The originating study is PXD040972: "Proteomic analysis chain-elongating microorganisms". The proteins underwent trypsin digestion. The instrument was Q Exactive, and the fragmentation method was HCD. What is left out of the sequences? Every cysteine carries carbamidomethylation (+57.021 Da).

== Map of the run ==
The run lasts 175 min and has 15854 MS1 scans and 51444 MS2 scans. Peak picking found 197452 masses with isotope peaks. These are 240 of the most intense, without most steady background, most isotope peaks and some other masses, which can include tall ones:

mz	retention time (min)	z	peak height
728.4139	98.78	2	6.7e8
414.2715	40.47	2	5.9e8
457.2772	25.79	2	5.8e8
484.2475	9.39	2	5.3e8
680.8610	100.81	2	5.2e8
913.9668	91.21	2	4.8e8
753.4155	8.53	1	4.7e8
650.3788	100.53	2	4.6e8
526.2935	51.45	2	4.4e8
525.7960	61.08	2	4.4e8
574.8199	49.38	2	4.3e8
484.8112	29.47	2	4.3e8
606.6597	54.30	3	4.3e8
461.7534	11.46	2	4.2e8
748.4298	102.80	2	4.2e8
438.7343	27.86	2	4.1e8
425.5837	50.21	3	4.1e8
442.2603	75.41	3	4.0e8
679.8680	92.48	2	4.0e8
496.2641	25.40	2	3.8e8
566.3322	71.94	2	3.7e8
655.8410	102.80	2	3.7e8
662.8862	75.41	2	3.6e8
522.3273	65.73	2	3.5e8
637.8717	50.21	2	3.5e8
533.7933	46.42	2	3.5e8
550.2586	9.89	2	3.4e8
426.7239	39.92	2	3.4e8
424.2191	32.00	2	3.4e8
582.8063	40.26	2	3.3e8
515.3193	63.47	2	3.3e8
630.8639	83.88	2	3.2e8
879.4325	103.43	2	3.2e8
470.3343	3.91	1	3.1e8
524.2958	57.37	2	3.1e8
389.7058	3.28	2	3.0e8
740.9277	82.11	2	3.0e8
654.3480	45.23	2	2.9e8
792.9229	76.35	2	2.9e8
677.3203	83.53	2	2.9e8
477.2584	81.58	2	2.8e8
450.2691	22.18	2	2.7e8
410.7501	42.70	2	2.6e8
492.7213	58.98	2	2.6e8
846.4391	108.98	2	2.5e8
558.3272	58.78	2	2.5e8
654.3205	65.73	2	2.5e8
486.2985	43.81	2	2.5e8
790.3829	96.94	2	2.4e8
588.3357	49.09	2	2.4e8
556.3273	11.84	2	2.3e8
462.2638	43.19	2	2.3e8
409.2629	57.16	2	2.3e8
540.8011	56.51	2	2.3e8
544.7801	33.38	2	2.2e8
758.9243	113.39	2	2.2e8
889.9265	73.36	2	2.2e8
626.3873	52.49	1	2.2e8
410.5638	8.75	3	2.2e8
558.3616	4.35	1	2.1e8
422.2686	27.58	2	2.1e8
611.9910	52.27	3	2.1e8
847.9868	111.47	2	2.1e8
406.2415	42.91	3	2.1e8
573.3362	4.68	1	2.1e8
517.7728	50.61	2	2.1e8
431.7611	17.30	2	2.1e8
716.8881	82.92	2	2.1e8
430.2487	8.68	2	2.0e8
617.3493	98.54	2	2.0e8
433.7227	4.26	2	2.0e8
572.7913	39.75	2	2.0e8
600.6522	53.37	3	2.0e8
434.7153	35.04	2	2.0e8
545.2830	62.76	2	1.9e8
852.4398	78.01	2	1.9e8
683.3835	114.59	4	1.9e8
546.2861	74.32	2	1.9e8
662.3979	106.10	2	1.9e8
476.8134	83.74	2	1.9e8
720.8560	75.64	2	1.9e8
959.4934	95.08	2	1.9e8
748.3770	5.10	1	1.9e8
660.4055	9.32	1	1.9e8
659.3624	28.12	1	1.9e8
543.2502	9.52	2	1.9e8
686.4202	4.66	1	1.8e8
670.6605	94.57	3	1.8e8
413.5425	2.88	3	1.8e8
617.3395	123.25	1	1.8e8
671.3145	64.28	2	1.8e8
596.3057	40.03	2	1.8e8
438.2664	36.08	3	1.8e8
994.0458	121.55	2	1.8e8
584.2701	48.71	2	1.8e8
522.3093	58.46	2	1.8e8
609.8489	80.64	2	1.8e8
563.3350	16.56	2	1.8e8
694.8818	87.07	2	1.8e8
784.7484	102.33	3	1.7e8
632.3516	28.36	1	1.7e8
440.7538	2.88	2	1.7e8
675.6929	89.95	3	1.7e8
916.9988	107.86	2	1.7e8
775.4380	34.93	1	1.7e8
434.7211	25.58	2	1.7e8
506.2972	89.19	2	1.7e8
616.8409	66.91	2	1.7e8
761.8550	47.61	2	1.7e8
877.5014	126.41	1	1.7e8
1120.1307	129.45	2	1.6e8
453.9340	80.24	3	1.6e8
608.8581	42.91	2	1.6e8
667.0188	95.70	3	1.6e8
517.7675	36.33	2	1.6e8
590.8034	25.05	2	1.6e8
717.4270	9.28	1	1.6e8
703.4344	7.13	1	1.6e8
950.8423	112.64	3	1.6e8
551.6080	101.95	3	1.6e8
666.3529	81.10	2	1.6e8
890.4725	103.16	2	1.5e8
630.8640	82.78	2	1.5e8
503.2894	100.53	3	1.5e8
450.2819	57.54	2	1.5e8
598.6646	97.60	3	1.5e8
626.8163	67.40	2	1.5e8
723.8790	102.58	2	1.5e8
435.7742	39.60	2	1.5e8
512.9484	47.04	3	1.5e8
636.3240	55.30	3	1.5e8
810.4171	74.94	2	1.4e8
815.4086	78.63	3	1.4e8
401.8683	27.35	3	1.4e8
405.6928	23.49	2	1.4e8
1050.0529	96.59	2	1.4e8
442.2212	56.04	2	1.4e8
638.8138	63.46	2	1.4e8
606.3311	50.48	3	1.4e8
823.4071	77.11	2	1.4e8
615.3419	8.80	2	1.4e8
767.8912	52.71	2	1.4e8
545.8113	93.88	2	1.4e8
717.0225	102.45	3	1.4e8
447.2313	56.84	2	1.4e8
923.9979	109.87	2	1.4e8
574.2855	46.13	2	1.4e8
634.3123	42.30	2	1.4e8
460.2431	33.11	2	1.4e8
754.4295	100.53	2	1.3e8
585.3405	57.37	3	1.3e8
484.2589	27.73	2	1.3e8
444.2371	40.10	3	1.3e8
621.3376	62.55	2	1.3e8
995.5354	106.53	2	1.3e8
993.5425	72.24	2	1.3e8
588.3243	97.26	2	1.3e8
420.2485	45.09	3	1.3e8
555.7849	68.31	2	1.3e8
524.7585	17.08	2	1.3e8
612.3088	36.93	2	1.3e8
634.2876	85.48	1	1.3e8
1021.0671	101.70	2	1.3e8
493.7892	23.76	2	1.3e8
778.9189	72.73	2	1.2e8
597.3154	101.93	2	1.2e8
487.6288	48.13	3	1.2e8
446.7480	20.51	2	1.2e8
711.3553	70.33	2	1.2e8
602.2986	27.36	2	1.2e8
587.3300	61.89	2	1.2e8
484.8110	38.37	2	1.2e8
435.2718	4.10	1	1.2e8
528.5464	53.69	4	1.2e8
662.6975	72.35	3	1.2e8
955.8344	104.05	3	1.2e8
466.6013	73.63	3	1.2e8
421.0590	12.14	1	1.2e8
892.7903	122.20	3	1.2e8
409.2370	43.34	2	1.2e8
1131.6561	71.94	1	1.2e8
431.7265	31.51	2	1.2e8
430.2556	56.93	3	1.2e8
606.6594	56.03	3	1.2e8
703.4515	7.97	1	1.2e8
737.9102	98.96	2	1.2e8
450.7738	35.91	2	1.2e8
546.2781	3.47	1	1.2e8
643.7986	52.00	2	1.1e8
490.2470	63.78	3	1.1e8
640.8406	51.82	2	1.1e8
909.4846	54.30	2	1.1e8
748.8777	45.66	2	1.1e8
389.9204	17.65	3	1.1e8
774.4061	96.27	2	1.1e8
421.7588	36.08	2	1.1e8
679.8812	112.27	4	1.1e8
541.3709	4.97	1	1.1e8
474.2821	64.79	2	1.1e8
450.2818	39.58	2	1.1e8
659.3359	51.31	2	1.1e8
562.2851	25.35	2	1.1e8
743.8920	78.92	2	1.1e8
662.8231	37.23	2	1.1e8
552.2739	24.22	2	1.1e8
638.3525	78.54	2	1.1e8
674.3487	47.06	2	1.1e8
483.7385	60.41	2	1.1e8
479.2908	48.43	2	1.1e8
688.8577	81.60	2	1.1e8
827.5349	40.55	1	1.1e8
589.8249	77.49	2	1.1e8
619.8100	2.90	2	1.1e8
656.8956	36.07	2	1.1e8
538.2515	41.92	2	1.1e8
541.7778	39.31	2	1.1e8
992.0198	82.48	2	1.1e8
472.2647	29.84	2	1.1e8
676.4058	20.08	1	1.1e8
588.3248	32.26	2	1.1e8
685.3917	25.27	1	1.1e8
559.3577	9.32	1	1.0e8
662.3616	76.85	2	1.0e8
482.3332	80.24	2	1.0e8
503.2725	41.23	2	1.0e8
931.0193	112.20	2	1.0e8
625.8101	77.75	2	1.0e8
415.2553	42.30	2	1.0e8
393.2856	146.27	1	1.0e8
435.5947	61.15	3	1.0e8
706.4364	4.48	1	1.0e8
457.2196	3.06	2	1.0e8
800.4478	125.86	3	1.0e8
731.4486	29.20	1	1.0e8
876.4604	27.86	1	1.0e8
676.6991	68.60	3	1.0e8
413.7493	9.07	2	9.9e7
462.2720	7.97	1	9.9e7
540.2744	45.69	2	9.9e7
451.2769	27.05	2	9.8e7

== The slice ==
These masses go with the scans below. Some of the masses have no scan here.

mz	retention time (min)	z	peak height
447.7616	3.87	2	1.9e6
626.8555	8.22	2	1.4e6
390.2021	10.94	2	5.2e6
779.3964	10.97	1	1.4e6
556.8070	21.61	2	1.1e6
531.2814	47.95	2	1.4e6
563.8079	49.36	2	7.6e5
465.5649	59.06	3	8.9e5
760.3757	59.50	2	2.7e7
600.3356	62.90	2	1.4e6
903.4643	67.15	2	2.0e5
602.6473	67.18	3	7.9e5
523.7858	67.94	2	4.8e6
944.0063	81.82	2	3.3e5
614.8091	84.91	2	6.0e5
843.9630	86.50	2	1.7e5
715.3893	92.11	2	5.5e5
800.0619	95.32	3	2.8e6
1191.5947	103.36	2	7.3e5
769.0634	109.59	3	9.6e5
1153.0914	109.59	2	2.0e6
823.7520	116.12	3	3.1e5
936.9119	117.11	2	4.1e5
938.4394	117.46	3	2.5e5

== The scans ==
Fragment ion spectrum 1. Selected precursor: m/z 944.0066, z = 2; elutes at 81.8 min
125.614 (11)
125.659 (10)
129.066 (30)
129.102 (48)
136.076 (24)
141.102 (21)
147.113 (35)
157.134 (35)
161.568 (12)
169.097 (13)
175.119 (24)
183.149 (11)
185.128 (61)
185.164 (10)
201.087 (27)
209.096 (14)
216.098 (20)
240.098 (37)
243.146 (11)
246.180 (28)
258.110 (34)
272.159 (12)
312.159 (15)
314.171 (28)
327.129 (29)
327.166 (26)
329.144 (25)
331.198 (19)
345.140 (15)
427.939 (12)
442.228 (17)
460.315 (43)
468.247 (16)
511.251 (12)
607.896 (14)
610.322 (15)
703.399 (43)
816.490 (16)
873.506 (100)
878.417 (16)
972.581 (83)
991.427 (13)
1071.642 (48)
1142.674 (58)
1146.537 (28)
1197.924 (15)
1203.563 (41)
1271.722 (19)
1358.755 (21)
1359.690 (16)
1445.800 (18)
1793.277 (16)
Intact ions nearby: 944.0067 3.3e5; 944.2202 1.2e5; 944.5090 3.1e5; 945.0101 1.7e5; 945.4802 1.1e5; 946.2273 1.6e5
Fragment annotation: y1+ 147.113; y2+ 246.180; y4+ 460.315; y6+ 703.399; y7+ 816.490; y8+ 873.506; y9+ 972.581; y10+ 1071.642; y11+ 1142.674; y12+ 1271.722; y13+ 1358.755; y14+ 1445.800; b2+ 185.128; b3+ 314.171; b4+ 442.228; y1-H2O+ 129.102; b5-H2O+ 511.251; a2+ 157.134; internal-AE 201.087; internal-QS 216.098; internal-EQ-H2O 240.098; internal-EQ 258.110; internal-EQS-H2O 327.129; internal-AEQ 329.144; internal-EQS 345.140
Leading candidate: LAEQSSEAVVGIQDTIVK - 99%

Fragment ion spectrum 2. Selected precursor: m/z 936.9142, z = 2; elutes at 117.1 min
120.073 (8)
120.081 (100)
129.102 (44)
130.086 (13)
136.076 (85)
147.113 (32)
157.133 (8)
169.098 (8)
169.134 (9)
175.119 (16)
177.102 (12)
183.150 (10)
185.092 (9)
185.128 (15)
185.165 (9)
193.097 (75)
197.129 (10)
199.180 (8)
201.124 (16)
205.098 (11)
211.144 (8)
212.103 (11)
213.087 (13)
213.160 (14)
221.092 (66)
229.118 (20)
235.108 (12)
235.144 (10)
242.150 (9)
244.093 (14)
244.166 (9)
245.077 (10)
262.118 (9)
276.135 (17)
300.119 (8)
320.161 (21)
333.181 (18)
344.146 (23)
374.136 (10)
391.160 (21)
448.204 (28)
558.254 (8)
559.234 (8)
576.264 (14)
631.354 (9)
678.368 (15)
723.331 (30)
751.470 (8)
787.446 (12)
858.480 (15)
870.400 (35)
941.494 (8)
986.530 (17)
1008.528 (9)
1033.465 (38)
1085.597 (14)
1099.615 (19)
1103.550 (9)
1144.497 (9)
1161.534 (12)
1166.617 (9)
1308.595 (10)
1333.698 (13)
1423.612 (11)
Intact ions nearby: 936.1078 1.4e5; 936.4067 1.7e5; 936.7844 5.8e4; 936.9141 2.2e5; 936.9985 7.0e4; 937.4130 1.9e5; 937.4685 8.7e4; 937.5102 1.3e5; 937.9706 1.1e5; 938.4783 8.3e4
Fragment annotation: y1+ 147.113; y3+ 333.181; y4+ 448.204; y5+ 576.264; y6+ 723.331; y7+ 870.400; y8+ 1033.465; y10+ 1308.595; y11+ 1423.612; b2+ 221.092; b3+ 320.161; y1-H2O+ 129.102; y1-NH3+ 130.086; y5-H2O+ 558.254; y5-NH3+ 559.234; y9-NH3+ 1144.497; a2+ 193.097; internal-VE-CO 201.124; internal-VE 229.118; internal-QD 244.093; internal-ED 245.077; internal-FQ 276.135; internal-VED 344.146; internal-DFQ 391.160; immonium F 120.081; immonium Y 136.076
Leading candidate: GYVEDFQYFFQDADK selected as M+1 - 99%

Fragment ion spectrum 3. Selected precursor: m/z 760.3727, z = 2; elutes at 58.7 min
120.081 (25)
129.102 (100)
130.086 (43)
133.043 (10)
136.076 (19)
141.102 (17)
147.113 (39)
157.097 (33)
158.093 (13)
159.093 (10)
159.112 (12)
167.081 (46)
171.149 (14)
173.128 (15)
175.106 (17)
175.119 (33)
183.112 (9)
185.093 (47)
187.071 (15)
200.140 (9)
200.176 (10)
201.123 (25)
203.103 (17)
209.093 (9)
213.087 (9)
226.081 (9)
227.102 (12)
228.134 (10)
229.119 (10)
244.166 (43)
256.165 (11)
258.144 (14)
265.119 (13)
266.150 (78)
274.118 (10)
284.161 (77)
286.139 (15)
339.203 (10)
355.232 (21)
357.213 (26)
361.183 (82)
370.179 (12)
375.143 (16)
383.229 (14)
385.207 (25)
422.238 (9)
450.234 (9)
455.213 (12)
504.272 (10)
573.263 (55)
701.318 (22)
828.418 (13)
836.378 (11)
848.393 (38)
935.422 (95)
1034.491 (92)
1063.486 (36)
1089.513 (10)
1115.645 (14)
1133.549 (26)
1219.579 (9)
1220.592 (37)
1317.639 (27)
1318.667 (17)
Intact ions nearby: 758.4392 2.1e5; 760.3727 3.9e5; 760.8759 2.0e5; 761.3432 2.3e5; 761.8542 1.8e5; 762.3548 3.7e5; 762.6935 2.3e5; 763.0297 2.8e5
Fragment annotation: no assignments
Leading candidate: no confident match

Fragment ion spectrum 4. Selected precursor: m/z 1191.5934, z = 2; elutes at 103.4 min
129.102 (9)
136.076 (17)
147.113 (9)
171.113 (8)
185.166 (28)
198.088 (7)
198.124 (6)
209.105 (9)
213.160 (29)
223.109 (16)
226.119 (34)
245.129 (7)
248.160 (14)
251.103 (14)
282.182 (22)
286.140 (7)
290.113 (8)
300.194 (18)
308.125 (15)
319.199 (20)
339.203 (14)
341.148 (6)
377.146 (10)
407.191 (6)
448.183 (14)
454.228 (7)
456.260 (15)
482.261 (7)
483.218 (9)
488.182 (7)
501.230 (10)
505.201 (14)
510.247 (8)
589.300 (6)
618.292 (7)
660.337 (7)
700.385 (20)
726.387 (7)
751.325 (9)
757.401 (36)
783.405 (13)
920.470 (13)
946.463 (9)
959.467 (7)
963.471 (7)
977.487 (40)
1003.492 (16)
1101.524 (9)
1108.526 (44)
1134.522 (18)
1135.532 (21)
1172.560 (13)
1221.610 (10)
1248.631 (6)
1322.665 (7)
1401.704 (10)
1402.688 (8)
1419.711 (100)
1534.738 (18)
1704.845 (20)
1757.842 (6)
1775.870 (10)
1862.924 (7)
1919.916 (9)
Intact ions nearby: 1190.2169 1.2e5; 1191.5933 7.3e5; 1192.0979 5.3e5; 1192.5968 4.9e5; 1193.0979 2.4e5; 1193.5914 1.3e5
Fragment annotation: y1+ 147.113; y2+ 248.160; y3+ 319.199; y4+ 456.260; y6+ 700.385; y7+ 757.401; y8+ 920.470; y9+ 977.487; y10+ 1108.526; y11+ 1221.610; y12+ 1322.665; y13+ 1419.711; y14+ 1534.738; y16+ 1704.845; y17+ 1775.870; y18+ 1862.924; y19+ 1919.916; b2+ 213.160; b3+ 300.194; b10+ 963.471; y1-H2O+ 129.102; y9-H2O+ 959.467; y13-H2O+ 1401.704; y13-NH3+ 1402.688; y17-H2O+ 1757.842; b3-H2O+ 282.182; b6-H2O+ 589.300; b7-H2O+ 660.337; a2+ 185.166; internal-GL 171.113; internal-HA 209.105; internal-SY-CO 223.109; internal-PF 245.129; internal-SY 251.103; internal-GLD 286.140; internal-SYG-H2O 290.113; internal-SYG 308.125; internal-VSYG 407.191; immonium Y 136.076
Leading candidate: IVSYGSAGLDPTIMGYGPFHATK - 99%

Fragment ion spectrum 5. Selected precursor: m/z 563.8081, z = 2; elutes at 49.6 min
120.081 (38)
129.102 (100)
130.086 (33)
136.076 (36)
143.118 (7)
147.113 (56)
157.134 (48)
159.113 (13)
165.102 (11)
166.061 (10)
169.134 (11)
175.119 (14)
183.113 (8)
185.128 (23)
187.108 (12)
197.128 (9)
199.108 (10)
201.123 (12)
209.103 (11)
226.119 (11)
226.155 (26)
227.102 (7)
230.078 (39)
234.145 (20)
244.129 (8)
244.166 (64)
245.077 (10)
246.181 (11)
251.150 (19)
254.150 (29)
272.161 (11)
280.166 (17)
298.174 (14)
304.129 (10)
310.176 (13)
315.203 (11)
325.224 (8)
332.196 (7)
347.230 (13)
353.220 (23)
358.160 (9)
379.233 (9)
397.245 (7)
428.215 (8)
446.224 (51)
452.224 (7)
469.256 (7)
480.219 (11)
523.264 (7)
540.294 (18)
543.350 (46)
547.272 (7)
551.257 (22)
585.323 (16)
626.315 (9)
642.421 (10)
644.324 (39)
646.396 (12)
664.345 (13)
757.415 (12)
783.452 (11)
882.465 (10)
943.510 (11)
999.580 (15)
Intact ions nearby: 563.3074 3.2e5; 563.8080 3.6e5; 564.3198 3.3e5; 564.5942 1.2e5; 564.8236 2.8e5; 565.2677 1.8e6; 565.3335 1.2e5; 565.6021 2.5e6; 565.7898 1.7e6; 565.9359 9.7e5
Fragment annotation: y1+ 147.113; y2+ 244.166; y3+ 315.203; y6+ 646.396; y7+ 783.452; b2+ 230.078; b4+ 480.219; b5+ 551.257; b6+ 664.345; y1-H2O+ 129.102; y1-NH3+ 130.086; y2-H2O+ 226.155; y3-NH3+ 298.174; a4+ 452.224; a5+ 523.264; internal-ALF 332.196; internal-HALF 469.256; immonium F 120.081
Leading candidate: DNIHALFAPK selected as M+1 - 99%

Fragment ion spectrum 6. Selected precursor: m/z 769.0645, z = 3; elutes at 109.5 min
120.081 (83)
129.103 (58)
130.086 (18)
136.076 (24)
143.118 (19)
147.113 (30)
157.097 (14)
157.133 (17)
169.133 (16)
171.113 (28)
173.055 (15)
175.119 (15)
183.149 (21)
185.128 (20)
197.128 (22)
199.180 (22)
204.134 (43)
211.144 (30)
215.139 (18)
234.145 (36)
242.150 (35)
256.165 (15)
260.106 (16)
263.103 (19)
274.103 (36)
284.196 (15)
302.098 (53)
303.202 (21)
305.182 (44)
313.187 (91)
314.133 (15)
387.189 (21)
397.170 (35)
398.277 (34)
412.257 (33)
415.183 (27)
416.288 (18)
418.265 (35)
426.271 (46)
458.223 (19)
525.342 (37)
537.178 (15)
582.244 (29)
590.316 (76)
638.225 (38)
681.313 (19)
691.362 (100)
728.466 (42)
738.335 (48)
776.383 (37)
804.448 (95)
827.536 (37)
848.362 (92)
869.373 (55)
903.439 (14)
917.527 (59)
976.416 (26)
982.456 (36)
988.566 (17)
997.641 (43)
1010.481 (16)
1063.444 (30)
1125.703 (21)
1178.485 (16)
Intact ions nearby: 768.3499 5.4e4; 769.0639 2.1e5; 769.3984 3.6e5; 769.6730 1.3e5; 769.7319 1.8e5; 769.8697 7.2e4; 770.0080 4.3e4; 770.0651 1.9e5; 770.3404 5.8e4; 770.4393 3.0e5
Fragment annotation: y1+ 147.113; y2+ 234.145; y3+ 305.182; y4+ 418.265; y6+ 590.316; y7+ 691.362; y8+ 804.448; y9+ 917.527; y10+ 988.566; b3+ 256.165; b4+ 313.187; b5+ 426.271; b6+ 525.342; b9+ 903.439; y1-H2O+ 129.103; y1-NH3+ 130.086; a5+ 398.277; internal-AIG 242.150; internal-TGD 274.103; internal-IGI 284.196; internal-PSE 314.133; internal-ITGD 387.189; internal-PSET 415.183
Leading candidate: AAIGIVCMSPSETAIITGDIASK - 99%

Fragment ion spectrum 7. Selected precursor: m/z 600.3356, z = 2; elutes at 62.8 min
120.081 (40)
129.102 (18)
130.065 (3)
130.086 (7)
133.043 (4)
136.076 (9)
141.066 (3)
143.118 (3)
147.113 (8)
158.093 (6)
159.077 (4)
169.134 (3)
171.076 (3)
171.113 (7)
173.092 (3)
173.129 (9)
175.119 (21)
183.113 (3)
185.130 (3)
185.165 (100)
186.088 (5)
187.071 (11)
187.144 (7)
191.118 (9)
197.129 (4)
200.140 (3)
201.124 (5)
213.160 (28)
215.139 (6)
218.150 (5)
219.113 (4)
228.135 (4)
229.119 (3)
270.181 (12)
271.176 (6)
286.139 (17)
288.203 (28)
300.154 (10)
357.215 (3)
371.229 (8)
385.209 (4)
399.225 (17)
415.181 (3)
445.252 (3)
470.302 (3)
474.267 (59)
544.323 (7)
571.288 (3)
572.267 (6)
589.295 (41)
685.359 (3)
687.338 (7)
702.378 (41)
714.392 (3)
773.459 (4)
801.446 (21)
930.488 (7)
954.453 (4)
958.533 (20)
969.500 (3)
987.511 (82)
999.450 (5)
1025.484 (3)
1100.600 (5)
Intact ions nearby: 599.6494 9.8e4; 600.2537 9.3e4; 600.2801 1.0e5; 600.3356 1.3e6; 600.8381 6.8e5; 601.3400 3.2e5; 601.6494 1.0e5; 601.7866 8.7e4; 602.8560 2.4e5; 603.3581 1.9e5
Fragment annotation: y1+ 175.119; y2+ 288.203; y4+ 474.267; y5+ 589.295; y6+ 702.378; y7+ 801.446; y8+ 930.488; y9+ 987.511; y10+ 1100.600; b2+ 213.160; b3+ 270.181; b4+ 399.225; y1-NH3+ 158.093; y2-NH3+ 271.176; y5-H2O+ 571.288; y5-NH3+ 572.267; y6-NH3+ 685.359; y9-H2O+ 969.500; a2+ 185.165; a4+ 371.229; internal-IG-CO 143.118; internal-GE-CO 159.077; internal-IG 171.113; internal-GE 187.071; internal-EV-CO 201.124; internal-EV 229.119; internal-GEV 286.139; internal-IGE 300.154; internal-VLN(deam)G 385.209; internal-LN(deam)GE 415.181
Leading candidate: VIGEVLN(deam)GEIR - 99%

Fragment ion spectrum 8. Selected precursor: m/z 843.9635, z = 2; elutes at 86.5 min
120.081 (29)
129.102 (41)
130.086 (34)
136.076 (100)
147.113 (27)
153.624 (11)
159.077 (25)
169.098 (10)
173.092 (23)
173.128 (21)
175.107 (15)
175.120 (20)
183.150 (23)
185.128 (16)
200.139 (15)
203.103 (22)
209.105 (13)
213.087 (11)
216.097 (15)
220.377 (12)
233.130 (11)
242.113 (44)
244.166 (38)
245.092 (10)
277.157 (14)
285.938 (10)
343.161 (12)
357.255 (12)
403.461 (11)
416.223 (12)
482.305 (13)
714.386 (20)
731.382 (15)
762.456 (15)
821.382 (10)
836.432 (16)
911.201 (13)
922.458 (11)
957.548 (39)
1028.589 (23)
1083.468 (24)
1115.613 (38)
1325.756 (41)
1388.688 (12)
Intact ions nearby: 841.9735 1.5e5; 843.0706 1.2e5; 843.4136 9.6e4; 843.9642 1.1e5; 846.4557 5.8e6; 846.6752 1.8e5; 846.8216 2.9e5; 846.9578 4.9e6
Fragment annotation: y1+ 175.120; y6+ 731.382; y8+ 957.548; y9+ 1028.589; y10+ 1115.613; y12+ 1325.756; b2+ 203.103; b3-H2O+ 242.113; b4-H2O+ 343.161; a2+ 175.107
Leading candidate: TTGTPLSAIILNNNTR selected as M+1 - 90%

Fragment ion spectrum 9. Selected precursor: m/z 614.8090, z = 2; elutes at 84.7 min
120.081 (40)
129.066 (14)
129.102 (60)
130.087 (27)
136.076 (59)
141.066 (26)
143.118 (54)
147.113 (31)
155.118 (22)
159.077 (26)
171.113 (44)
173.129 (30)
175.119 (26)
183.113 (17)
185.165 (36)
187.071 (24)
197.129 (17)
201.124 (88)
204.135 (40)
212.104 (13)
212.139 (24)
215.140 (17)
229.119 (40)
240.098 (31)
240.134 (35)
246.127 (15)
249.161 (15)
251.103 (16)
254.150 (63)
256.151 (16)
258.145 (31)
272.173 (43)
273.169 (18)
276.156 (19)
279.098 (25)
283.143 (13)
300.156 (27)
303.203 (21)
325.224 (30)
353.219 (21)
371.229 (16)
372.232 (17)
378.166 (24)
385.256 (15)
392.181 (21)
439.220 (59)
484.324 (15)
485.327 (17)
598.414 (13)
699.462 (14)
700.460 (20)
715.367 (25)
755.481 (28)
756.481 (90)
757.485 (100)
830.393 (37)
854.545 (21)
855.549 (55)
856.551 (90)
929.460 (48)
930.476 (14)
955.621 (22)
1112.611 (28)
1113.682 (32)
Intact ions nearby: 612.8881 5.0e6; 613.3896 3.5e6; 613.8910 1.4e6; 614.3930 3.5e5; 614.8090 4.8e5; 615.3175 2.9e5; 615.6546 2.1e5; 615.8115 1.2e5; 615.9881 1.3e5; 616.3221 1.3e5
Fragment annotation: y1+ 147.113; y2+ 276.156; y3+ 439.220; y5+ 715.367; y6+ 830.393; y7+ 929.460; b2+ 187.071; b3+ 300.156; y1-H2O+ 129.102; y1-NH3+ 130.087; y2-H2O+ 258.145; a2+ 159.077; internal-VDY 378.166; internal-DYI 392.181; immonium Y 136.076
Leading candidate: ADIVDYIYEK - 99%

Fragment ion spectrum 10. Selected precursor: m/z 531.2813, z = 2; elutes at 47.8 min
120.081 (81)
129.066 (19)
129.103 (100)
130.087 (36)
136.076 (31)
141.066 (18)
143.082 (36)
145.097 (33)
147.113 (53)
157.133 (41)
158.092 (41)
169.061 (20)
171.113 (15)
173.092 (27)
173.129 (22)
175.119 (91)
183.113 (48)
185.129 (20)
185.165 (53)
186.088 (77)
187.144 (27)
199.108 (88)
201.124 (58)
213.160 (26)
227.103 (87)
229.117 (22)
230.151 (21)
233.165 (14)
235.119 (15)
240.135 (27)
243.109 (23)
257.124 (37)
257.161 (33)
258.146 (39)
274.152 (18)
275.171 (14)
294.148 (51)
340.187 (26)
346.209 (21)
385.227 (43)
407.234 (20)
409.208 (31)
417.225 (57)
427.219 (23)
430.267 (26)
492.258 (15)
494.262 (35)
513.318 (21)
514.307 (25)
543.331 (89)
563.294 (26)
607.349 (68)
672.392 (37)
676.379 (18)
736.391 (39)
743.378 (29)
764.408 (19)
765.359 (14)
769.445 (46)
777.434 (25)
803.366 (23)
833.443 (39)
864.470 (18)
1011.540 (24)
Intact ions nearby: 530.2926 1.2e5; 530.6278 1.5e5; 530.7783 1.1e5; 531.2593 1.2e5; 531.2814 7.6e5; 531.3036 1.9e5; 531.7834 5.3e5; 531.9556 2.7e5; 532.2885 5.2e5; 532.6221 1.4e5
Fragment annotation: y1+ 147.113; y2+ 294.148; y3+ 407.234; y4+ 494.262; y5+ 607.349; y6+ 736.391; y7+ 833.443; y7++ 417.225; b2+ 229.117; y1-H2O+ 129.103; y1-NH3+ 130.087; y2-CH4SO+ 230.151; y4-CH4SO+ 430.267; y6-CH4SO+ 672.392; y7-CH4SO+ 769.445; y7-CH4SO++ 385.227; a2+ 201.124; internal-PEL 340.187; internal-PELS 427.219
Leading candidate: LDPELSIM(ox)K - 99%

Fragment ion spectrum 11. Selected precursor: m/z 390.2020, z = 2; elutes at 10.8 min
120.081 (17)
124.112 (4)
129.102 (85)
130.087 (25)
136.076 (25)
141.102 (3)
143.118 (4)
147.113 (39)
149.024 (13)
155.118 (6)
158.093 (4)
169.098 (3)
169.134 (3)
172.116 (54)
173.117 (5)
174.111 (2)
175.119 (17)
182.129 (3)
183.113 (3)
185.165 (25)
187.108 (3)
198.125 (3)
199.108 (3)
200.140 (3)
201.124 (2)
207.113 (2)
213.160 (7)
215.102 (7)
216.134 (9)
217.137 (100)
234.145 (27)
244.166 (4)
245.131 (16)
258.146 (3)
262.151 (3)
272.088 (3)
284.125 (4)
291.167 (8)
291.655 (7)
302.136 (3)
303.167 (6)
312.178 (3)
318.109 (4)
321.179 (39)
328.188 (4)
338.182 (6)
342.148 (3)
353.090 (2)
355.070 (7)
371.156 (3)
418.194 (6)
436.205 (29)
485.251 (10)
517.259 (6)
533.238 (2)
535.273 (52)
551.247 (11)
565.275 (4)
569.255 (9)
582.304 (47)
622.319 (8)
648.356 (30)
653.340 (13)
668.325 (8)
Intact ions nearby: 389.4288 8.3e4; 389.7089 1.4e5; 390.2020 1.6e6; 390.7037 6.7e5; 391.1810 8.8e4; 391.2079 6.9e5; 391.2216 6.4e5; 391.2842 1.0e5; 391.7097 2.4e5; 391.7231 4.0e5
Fragment annotation: y1+ 147.113; y2+ 234.145; y3+ 321.179; y4+ 436.205; y5+ 535.273; y6+ 648.356; b2+ 245.131; y1-H2O+ 129.102; y1-NH3+ 130.087; y2-H2O+ 216.134; y3-H2O+ 303.167; y4-H2O+ 418.194; y5-H2O+ 517.259; a2+ 217.137; internal-LV-CO 185.165; internal-VD-CO 187.108; internal-LV 213.160; internal-VD 215.102; internal-VDS-H2O 284.125; internal-VDS 302.136; internal-LVD 328.188
Leading candidate: MLVDSSK - 99%

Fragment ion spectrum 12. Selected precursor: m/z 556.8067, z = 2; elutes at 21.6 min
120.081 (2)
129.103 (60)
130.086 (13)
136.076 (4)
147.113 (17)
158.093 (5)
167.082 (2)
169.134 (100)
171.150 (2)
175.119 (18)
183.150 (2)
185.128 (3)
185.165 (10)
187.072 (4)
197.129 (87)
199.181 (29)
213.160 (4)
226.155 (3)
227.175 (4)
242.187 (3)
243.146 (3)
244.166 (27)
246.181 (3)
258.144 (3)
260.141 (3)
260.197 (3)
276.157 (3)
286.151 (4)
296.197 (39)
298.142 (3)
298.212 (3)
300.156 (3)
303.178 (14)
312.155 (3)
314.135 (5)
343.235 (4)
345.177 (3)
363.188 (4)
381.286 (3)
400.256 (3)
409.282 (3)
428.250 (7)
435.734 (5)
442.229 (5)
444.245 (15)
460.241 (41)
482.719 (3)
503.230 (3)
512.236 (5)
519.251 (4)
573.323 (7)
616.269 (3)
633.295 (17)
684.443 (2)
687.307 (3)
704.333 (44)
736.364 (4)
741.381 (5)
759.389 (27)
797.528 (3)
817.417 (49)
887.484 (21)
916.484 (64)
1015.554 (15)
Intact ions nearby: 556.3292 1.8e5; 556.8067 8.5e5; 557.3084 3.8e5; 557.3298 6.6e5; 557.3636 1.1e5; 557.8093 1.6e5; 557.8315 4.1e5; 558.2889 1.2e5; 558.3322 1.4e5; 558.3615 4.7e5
Fragment annotation: y1+ 175.119; y3+ 303.178; y5+ 519.251; y6+ 633.295; y7+ 704.333; y8+ 817.417; y9+ 916.484; y10+ 1015.554; b2+ 197.129; b3+ 296.197; b4+ 409.282; y1-NH3+ 158.093; y3-NH3+ 286.151; y6-NH3+ 616.269; y7-NH3+ 687.307; a2+ 169.134; a4+ 381.286; internal-IA 185.128; internal-VI-CO 185.165; internal-EG 187.072; internal-VI 213.160
Leading candidate: PVVIANSEGAR - 99%

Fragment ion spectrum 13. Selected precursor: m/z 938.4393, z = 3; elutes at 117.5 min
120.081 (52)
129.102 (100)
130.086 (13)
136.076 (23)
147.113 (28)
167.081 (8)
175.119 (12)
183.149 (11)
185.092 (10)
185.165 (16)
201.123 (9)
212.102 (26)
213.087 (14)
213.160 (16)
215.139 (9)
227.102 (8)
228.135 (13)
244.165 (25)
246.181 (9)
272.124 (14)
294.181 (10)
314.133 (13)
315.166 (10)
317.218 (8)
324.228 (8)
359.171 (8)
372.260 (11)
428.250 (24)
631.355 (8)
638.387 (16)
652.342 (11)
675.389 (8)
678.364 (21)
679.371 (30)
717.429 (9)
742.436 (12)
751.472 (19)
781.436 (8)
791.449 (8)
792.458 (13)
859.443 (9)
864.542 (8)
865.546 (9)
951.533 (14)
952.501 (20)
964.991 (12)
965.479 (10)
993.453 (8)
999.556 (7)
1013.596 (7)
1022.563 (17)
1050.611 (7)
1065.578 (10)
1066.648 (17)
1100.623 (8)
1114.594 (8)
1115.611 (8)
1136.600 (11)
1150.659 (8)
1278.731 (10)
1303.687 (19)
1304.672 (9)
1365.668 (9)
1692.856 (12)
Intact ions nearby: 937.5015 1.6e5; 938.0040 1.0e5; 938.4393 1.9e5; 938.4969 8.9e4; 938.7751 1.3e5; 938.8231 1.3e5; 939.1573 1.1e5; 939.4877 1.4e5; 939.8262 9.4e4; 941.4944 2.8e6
Fragment annotation: y1+ 147.113; y2+ 246.181; y3+ 317.218; y9+ 951.533; y10+ 1114.594; b10+ 993.453; y1-H2O+ 129.102; y1-NH3+ 130.086; y7-CH4SO+ 717.429; immonium F 120.081; immonium Y 136.076
Leading candidate: GHGPSWGNSLFEDNAEYGLGM(ox)FLAVK selected as M+1 - 85%; alternatively GHGPSWGNSLFEDN(deam)AEYGLGM(ox)FLAVK - 5%
A deamidated peptide is hard to tell from a heavier isotope of the unmodified one.

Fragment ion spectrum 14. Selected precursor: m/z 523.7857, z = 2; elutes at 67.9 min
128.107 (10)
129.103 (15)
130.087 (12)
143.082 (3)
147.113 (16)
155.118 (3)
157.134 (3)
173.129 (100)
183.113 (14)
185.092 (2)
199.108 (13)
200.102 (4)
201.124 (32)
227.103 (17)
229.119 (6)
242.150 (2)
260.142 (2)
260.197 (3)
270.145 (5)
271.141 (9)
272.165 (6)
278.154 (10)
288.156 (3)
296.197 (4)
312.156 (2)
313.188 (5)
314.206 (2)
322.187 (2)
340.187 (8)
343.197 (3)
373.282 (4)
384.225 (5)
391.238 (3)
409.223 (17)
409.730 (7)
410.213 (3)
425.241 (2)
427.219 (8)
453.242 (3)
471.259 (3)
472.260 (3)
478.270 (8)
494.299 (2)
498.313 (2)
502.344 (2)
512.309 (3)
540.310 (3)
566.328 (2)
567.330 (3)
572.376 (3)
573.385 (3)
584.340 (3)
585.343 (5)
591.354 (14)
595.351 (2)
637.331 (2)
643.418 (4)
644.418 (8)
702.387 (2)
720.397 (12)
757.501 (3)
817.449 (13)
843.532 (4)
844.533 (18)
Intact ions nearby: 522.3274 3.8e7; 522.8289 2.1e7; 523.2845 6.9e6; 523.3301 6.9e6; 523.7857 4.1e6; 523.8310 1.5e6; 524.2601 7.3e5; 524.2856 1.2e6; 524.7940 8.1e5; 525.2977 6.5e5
Fragment annotation: y1+ 147.113; y2+ 278.154; y3+ 391.238; y4+ 478.270; y5+ 591.354; y6+ 720.397; y7+ 817.449; b2+ 229.119; y1-H2O+ 129.103; y1-NH3+ 130.087; y2-H2O+ 260.142; y6-H2O+ 702.387; a2+ 201.124; internal-LSI-H2O 296.197; internal-LSI 314.206; internal-PEL 340.187; internal-PELS 427.219
Leading candidate: LDPELSIMK selected as M+1 - 99%

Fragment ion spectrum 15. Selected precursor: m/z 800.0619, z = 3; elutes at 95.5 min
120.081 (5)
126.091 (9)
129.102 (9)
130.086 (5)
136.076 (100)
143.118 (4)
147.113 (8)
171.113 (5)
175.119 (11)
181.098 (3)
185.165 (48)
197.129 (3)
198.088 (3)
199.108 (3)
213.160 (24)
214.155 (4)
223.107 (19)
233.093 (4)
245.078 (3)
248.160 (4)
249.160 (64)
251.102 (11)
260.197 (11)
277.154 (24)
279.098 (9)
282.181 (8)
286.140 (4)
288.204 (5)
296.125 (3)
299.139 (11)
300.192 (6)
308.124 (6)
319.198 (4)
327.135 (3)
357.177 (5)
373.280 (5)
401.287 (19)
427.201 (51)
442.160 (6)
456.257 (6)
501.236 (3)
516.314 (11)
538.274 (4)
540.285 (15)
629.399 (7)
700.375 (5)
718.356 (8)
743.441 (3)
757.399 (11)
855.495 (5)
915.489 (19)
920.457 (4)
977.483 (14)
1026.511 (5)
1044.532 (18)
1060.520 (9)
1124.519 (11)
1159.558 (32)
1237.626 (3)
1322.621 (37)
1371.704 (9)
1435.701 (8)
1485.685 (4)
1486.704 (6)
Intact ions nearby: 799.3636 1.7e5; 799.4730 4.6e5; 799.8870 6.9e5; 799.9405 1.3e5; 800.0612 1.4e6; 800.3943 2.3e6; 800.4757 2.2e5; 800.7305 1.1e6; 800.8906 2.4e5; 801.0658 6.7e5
Compared with scan 4, the neutral mass is about 15.99 Da heavier. The peaks in common include that scan's y1+, y2+, y3+, y4+, y6+, y7+, y8+ and y9+. Shifted by that mass: scan 4's y10+ to 1124.519, y13+ to 1435.701.
Fragment annotation: y1+ 147.113; y2+ 248.160; y3+ 319.198; y4+ 456.257; y6+ 700.375; y7+ 757.399; y8+ 920.457; y9+ 977.483; y10+ 1124.519; y13+ 1435.701; y13++ 718.356; b2+ 213.160; b3+ 300.192; b11+ 1060.520; y1-H2O+ 129.102; y1-NH3+ 130.086; y13-CH4SO+ 1371.704; b3-H2O+ 282.181; a2+ 185.165; internal-GLD 286.140; internal-SYG 308.124; internal-AGLD 357.177; immonium F 120.081; immonium Y 136.076
Leading candidate: IVSYGSAGLDPTIM(ox)GYGPFHATK - 99%
Probably co-isolated: IYYDEDGNLDLLR (2+, m/z 799.89): y1+ 175.119; b2+ 277.154; y2+ 288.204; y3+ 401.287; y4+ 516.314; y5+ 629.399; y6+ 743.441; y8+ 915.489; y9+ 1044.532; y10+ 1159.558; y11+ 1322.621; y12+ 1485.685

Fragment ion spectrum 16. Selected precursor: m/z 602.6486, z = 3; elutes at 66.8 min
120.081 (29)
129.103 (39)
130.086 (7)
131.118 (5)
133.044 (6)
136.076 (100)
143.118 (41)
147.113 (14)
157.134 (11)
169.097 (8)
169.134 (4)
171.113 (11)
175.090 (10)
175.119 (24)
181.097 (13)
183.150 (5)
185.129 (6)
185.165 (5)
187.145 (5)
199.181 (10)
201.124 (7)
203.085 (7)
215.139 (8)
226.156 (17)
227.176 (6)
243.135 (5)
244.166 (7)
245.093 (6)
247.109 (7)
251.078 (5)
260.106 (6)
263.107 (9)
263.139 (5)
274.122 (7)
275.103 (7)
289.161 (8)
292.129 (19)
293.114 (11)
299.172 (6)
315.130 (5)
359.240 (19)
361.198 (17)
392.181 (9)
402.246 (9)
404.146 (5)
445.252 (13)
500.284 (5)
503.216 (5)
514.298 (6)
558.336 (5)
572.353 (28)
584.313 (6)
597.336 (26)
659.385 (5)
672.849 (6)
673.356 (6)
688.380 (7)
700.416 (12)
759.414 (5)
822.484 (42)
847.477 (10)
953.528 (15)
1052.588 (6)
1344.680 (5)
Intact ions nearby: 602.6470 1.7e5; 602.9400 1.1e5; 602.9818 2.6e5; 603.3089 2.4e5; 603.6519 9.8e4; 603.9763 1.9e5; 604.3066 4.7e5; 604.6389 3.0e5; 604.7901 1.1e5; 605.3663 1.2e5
Fragment annotation: y1+ 175.119; y4+ 500.284; y5+ 597.336; y5++ 299.172; y7+ 822.484; y8+ 953.528; y9+ 1052.588; y11+ 1344.680; y11++ 672.849; b2+ 171.113; a2+ 143.118; internal-YEV 392.181; immonium Y 136.076; y11++ iso1 673.356
Leading candidate: AVYQYEVMPKPPVER - 99%

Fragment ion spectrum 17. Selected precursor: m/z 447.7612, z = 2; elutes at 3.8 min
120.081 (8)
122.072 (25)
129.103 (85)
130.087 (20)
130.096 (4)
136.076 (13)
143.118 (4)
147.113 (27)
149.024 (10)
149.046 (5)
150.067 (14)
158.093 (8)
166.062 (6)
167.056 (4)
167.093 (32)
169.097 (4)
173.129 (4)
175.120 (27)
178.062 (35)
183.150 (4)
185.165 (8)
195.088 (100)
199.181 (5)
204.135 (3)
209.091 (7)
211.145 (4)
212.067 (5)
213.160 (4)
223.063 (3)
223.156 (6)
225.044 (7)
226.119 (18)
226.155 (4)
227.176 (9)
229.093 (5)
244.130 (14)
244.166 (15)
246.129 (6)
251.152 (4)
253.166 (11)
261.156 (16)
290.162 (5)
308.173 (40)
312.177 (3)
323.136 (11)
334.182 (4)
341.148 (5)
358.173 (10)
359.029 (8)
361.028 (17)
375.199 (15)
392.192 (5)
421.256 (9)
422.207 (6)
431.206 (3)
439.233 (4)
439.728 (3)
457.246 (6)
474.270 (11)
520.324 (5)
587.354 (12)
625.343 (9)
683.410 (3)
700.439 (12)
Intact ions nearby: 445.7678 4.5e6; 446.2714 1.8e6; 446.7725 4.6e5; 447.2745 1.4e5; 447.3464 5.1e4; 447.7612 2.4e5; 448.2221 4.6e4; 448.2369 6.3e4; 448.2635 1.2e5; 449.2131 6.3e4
Fragment annotation: y1+ 147.113; y2+ 261.156; y3+ 375.199; y4+ 474.270; y5+ 587.354; y6+ 700.439; b2+ 195.088; b3+ 308.173; b4+ 421.256; b5+ 520.324; y1-H2O+ 129.103; y1-NH3+ 130.087; y2-NH3+ 244.130; y3-NH3+ 358.173; y4-NH3+ 457.246; y6-NH3+ 683.410; b3-H2O+ 290.162; a2+ 167.093; internal-LV-CO 185.165; internal-IL-CO 199.181; internal-LV 213.160; internal-HI-CO 223.156; internal-IL 227.176; internal-NN 229.093; internal-HI 251.152
Leading candidate: GHILVNNK - 99%

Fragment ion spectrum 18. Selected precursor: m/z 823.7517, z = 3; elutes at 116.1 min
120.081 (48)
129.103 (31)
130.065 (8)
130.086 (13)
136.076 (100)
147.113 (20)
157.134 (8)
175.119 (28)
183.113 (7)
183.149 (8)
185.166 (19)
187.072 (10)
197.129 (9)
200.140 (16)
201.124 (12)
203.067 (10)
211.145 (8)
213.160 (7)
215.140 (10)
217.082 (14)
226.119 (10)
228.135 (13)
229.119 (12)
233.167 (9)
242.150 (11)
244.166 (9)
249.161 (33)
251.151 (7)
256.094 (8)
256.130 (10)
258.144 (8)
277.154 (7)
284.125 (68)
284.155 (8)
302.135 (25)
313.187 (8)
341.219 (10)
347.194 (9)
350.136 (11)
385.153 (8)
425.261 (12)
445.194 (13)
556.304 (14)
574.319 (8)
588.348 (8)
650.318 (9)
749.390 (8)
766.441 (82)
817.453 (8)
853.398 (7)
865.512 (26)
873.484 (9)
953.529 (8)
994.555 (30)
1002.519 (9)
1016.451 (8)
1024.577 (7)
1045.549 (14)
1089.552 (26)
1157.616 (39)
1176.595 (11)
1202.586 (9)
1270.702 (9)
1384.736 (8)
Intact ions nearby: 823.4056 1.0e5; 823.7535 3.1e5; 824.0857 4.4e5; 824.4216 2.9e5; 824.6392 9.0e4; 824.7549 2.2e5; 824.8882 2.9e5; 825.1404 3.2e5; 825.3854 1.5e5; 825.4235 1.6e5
Fragment annotation: y1+ 175.119; y3+ 425.261; y4+ 556.304; y6+ 766.441; y7+ 865.512; y8+ 994.555; y9+ 1157.616; y10+ 1270.702; y11+ 1384.736; b2+ 203.067; b3+ 302.135; b3-H2O+ 284.125; internal-PL-CO 183.149; internal-VI-CO 185.166; internal-DA 187.072; internal-VP 197.129; internal-NL-CO 200.140; internal-LD-CO 201.124; internal-PL 211.145; internal-VI 213.160; internal-NL 228.135; internal-LD 229.119; internal-IQ 242.150; internal-LY-CO 249.161; internal-LH 251.151; internal-LY 277.154; internal-VIQ 341.219; immonium Y 136.076
Leading candidate: DSVIQNLDAENLYEVPLMLHR - 99%

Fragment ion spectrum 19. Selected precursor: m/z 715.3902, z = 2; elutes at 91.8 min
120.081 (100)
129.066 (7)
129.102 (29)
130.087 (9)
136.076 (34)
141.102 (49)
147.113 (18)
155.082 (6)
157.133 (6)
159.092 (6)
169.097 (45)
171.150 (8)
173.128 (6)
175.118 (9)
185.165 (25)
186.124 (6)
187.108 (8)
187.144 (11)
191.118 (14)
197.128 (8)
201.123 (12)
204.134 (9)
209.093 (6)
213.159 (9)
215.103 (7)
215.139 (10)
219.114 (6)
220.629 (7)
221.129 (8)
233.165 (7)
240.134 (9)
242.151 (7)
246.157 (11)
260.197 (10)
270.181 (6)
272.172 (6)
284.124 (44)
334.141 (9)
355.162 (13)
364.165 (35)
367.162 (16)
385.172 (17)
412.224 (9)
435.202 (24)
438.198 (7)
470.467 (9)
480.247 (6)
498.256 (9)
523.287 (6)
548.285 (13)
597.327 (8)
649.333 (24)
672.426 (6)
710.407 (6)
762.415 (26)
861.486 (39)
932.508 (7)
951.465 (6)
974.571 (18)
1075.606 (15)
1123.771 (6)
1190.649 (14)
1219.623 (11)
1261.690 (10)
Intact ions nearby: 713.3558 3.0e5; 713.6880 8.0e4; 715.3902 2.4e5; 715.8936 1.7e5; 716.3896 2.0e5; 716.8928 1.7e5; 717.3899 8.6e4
Fragment annotation: y1+ 147.113; y2+ 204.134; y3+ 364.165; y4+ 435.202; y5+ 548.285; y6+ 649.333; y7+ 762.415; y8+ 861.486; y9+ 974.571; y10+ 1075.606; y11+ 1190.649; y12+ 1261.690; b2+ 169.097; b3+ 240.134; b4+ 355.162; y1-H2O+ 129.102; y1-NH3+ 130.087; y2-H2O+ 186.124; y2-NH3+ 187.108; b5-H2O+ 438.198; a2+ 141.102; internal-IV-CO 185.165; internal-TI-CO 187.144; internal-TI-H2O 197.128; internal-IV 213.159; internal-TI 215.139; internal-PAD 284.124; internal-PADT 385.172; internal-PADTI 498.256; internal-PADTIV 597.327
Leading candidate: APADTIVLTLACGK - 99%

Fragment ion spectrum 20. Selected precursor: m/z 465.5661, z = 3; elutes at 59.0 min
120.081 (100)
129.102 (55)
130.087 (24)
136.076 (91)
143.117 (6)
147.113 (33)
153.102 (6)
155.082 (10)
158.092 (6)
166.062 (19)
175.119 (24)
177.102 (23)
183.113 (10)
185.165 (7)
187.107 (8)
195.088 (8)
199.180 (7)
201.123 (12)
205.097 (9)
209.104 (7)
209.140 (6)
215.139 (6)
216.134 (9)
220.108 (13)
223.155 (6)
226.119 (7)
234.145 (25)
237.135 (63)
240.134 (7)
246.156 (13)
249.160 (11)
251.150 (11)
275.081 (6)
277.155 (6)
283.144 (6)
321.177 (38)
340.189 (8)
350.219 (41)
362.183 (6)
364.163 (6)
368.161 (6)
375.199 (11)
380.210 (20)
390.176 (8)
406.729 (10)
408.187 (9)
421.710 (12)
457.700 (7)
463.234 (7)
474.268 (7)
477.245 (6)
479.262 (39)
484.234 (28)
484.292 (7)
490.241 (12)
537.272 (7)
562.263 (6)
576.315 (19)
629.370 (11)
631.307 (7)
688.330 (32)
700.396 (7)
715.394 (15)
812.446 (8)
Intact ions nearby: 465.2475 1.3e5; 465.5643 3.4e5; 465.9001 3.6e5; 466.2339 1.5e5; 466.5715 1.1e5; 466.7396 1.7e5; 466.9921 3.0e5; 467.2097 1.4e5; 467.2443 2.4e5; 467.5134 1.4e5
Fragment annotation: y1+ 147.113; y2+ 234.145; y3+ 321.177; y5+ 631.307; y6+ 688.330; b2+ 237.135; b3+ 350.219; b4+ 479.262; b4++ 240.134; b5+ 576.315; y1-H2O+ 129.102; y1-NH3+ 130.087; y2-H2O+ 216.134; a2+ 209.140; internal-GF-CO 177.102; internal-GF 205.097; internal-HI-CO 223.155; internal-HI 251.150; internal-IEP 340.189; internal-GFY 368.161; internal-HIEP 477.245; immonium F 120.081; immonium Y 136.076
Leading candidate: VHIEPMGFYSSK - 99%

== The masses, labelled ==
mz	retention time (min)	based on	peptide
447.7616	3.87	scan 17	GHILVNNK
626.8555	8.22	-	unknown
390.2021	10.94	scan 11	MLVDSSK
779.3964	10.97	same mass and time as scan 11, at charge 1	MLVDSSK
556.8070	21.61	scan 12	PVVIANSEGAR
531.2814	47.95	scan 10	LDPELSIM(ox)K
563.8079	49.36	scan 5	DNIHALFAPK selected as M+1
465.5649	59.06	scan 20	VHIEPMGFYSSK
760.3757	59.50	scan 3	unknown
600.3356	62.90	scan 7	VIGEVLN(deam)GEIR
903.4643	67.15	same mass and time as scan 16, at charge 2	AVYQYEVMPKPPVER
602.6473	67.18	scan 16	AVYQYEVMPKPPVER
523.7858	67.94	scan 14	LDPELSIMK selected as M+1
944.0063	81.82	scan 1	LAEQSSEAVVGIQDTIVK
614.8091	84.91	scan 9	ADIVDYIYEK
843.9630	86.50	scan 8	TTGTPLSAIILNNNTR selected as M+1
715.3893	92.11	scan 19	APADTIVLTLACGK
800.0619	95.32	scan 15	IVSYGSAGLDPTIM(ox)GYGPFHATK
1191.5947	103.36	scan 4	IVSYGSAGLDPTIMGYGPFHATK
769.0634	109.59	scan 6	AAIGIVCMSPSETAIITGDIASK
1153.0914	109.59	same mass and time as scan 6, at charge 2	AAIGIVCMSPSETAIITGDIASK
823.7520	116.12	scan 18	DSVIQNLDAENLYEVPLMLHR
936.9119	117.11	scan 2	GYVEDFQYFFQDADK selected as M+1
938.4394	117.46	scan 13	GHGPSWGNSLFEDNAEYGLGM(ox)FLAVK selected as M+1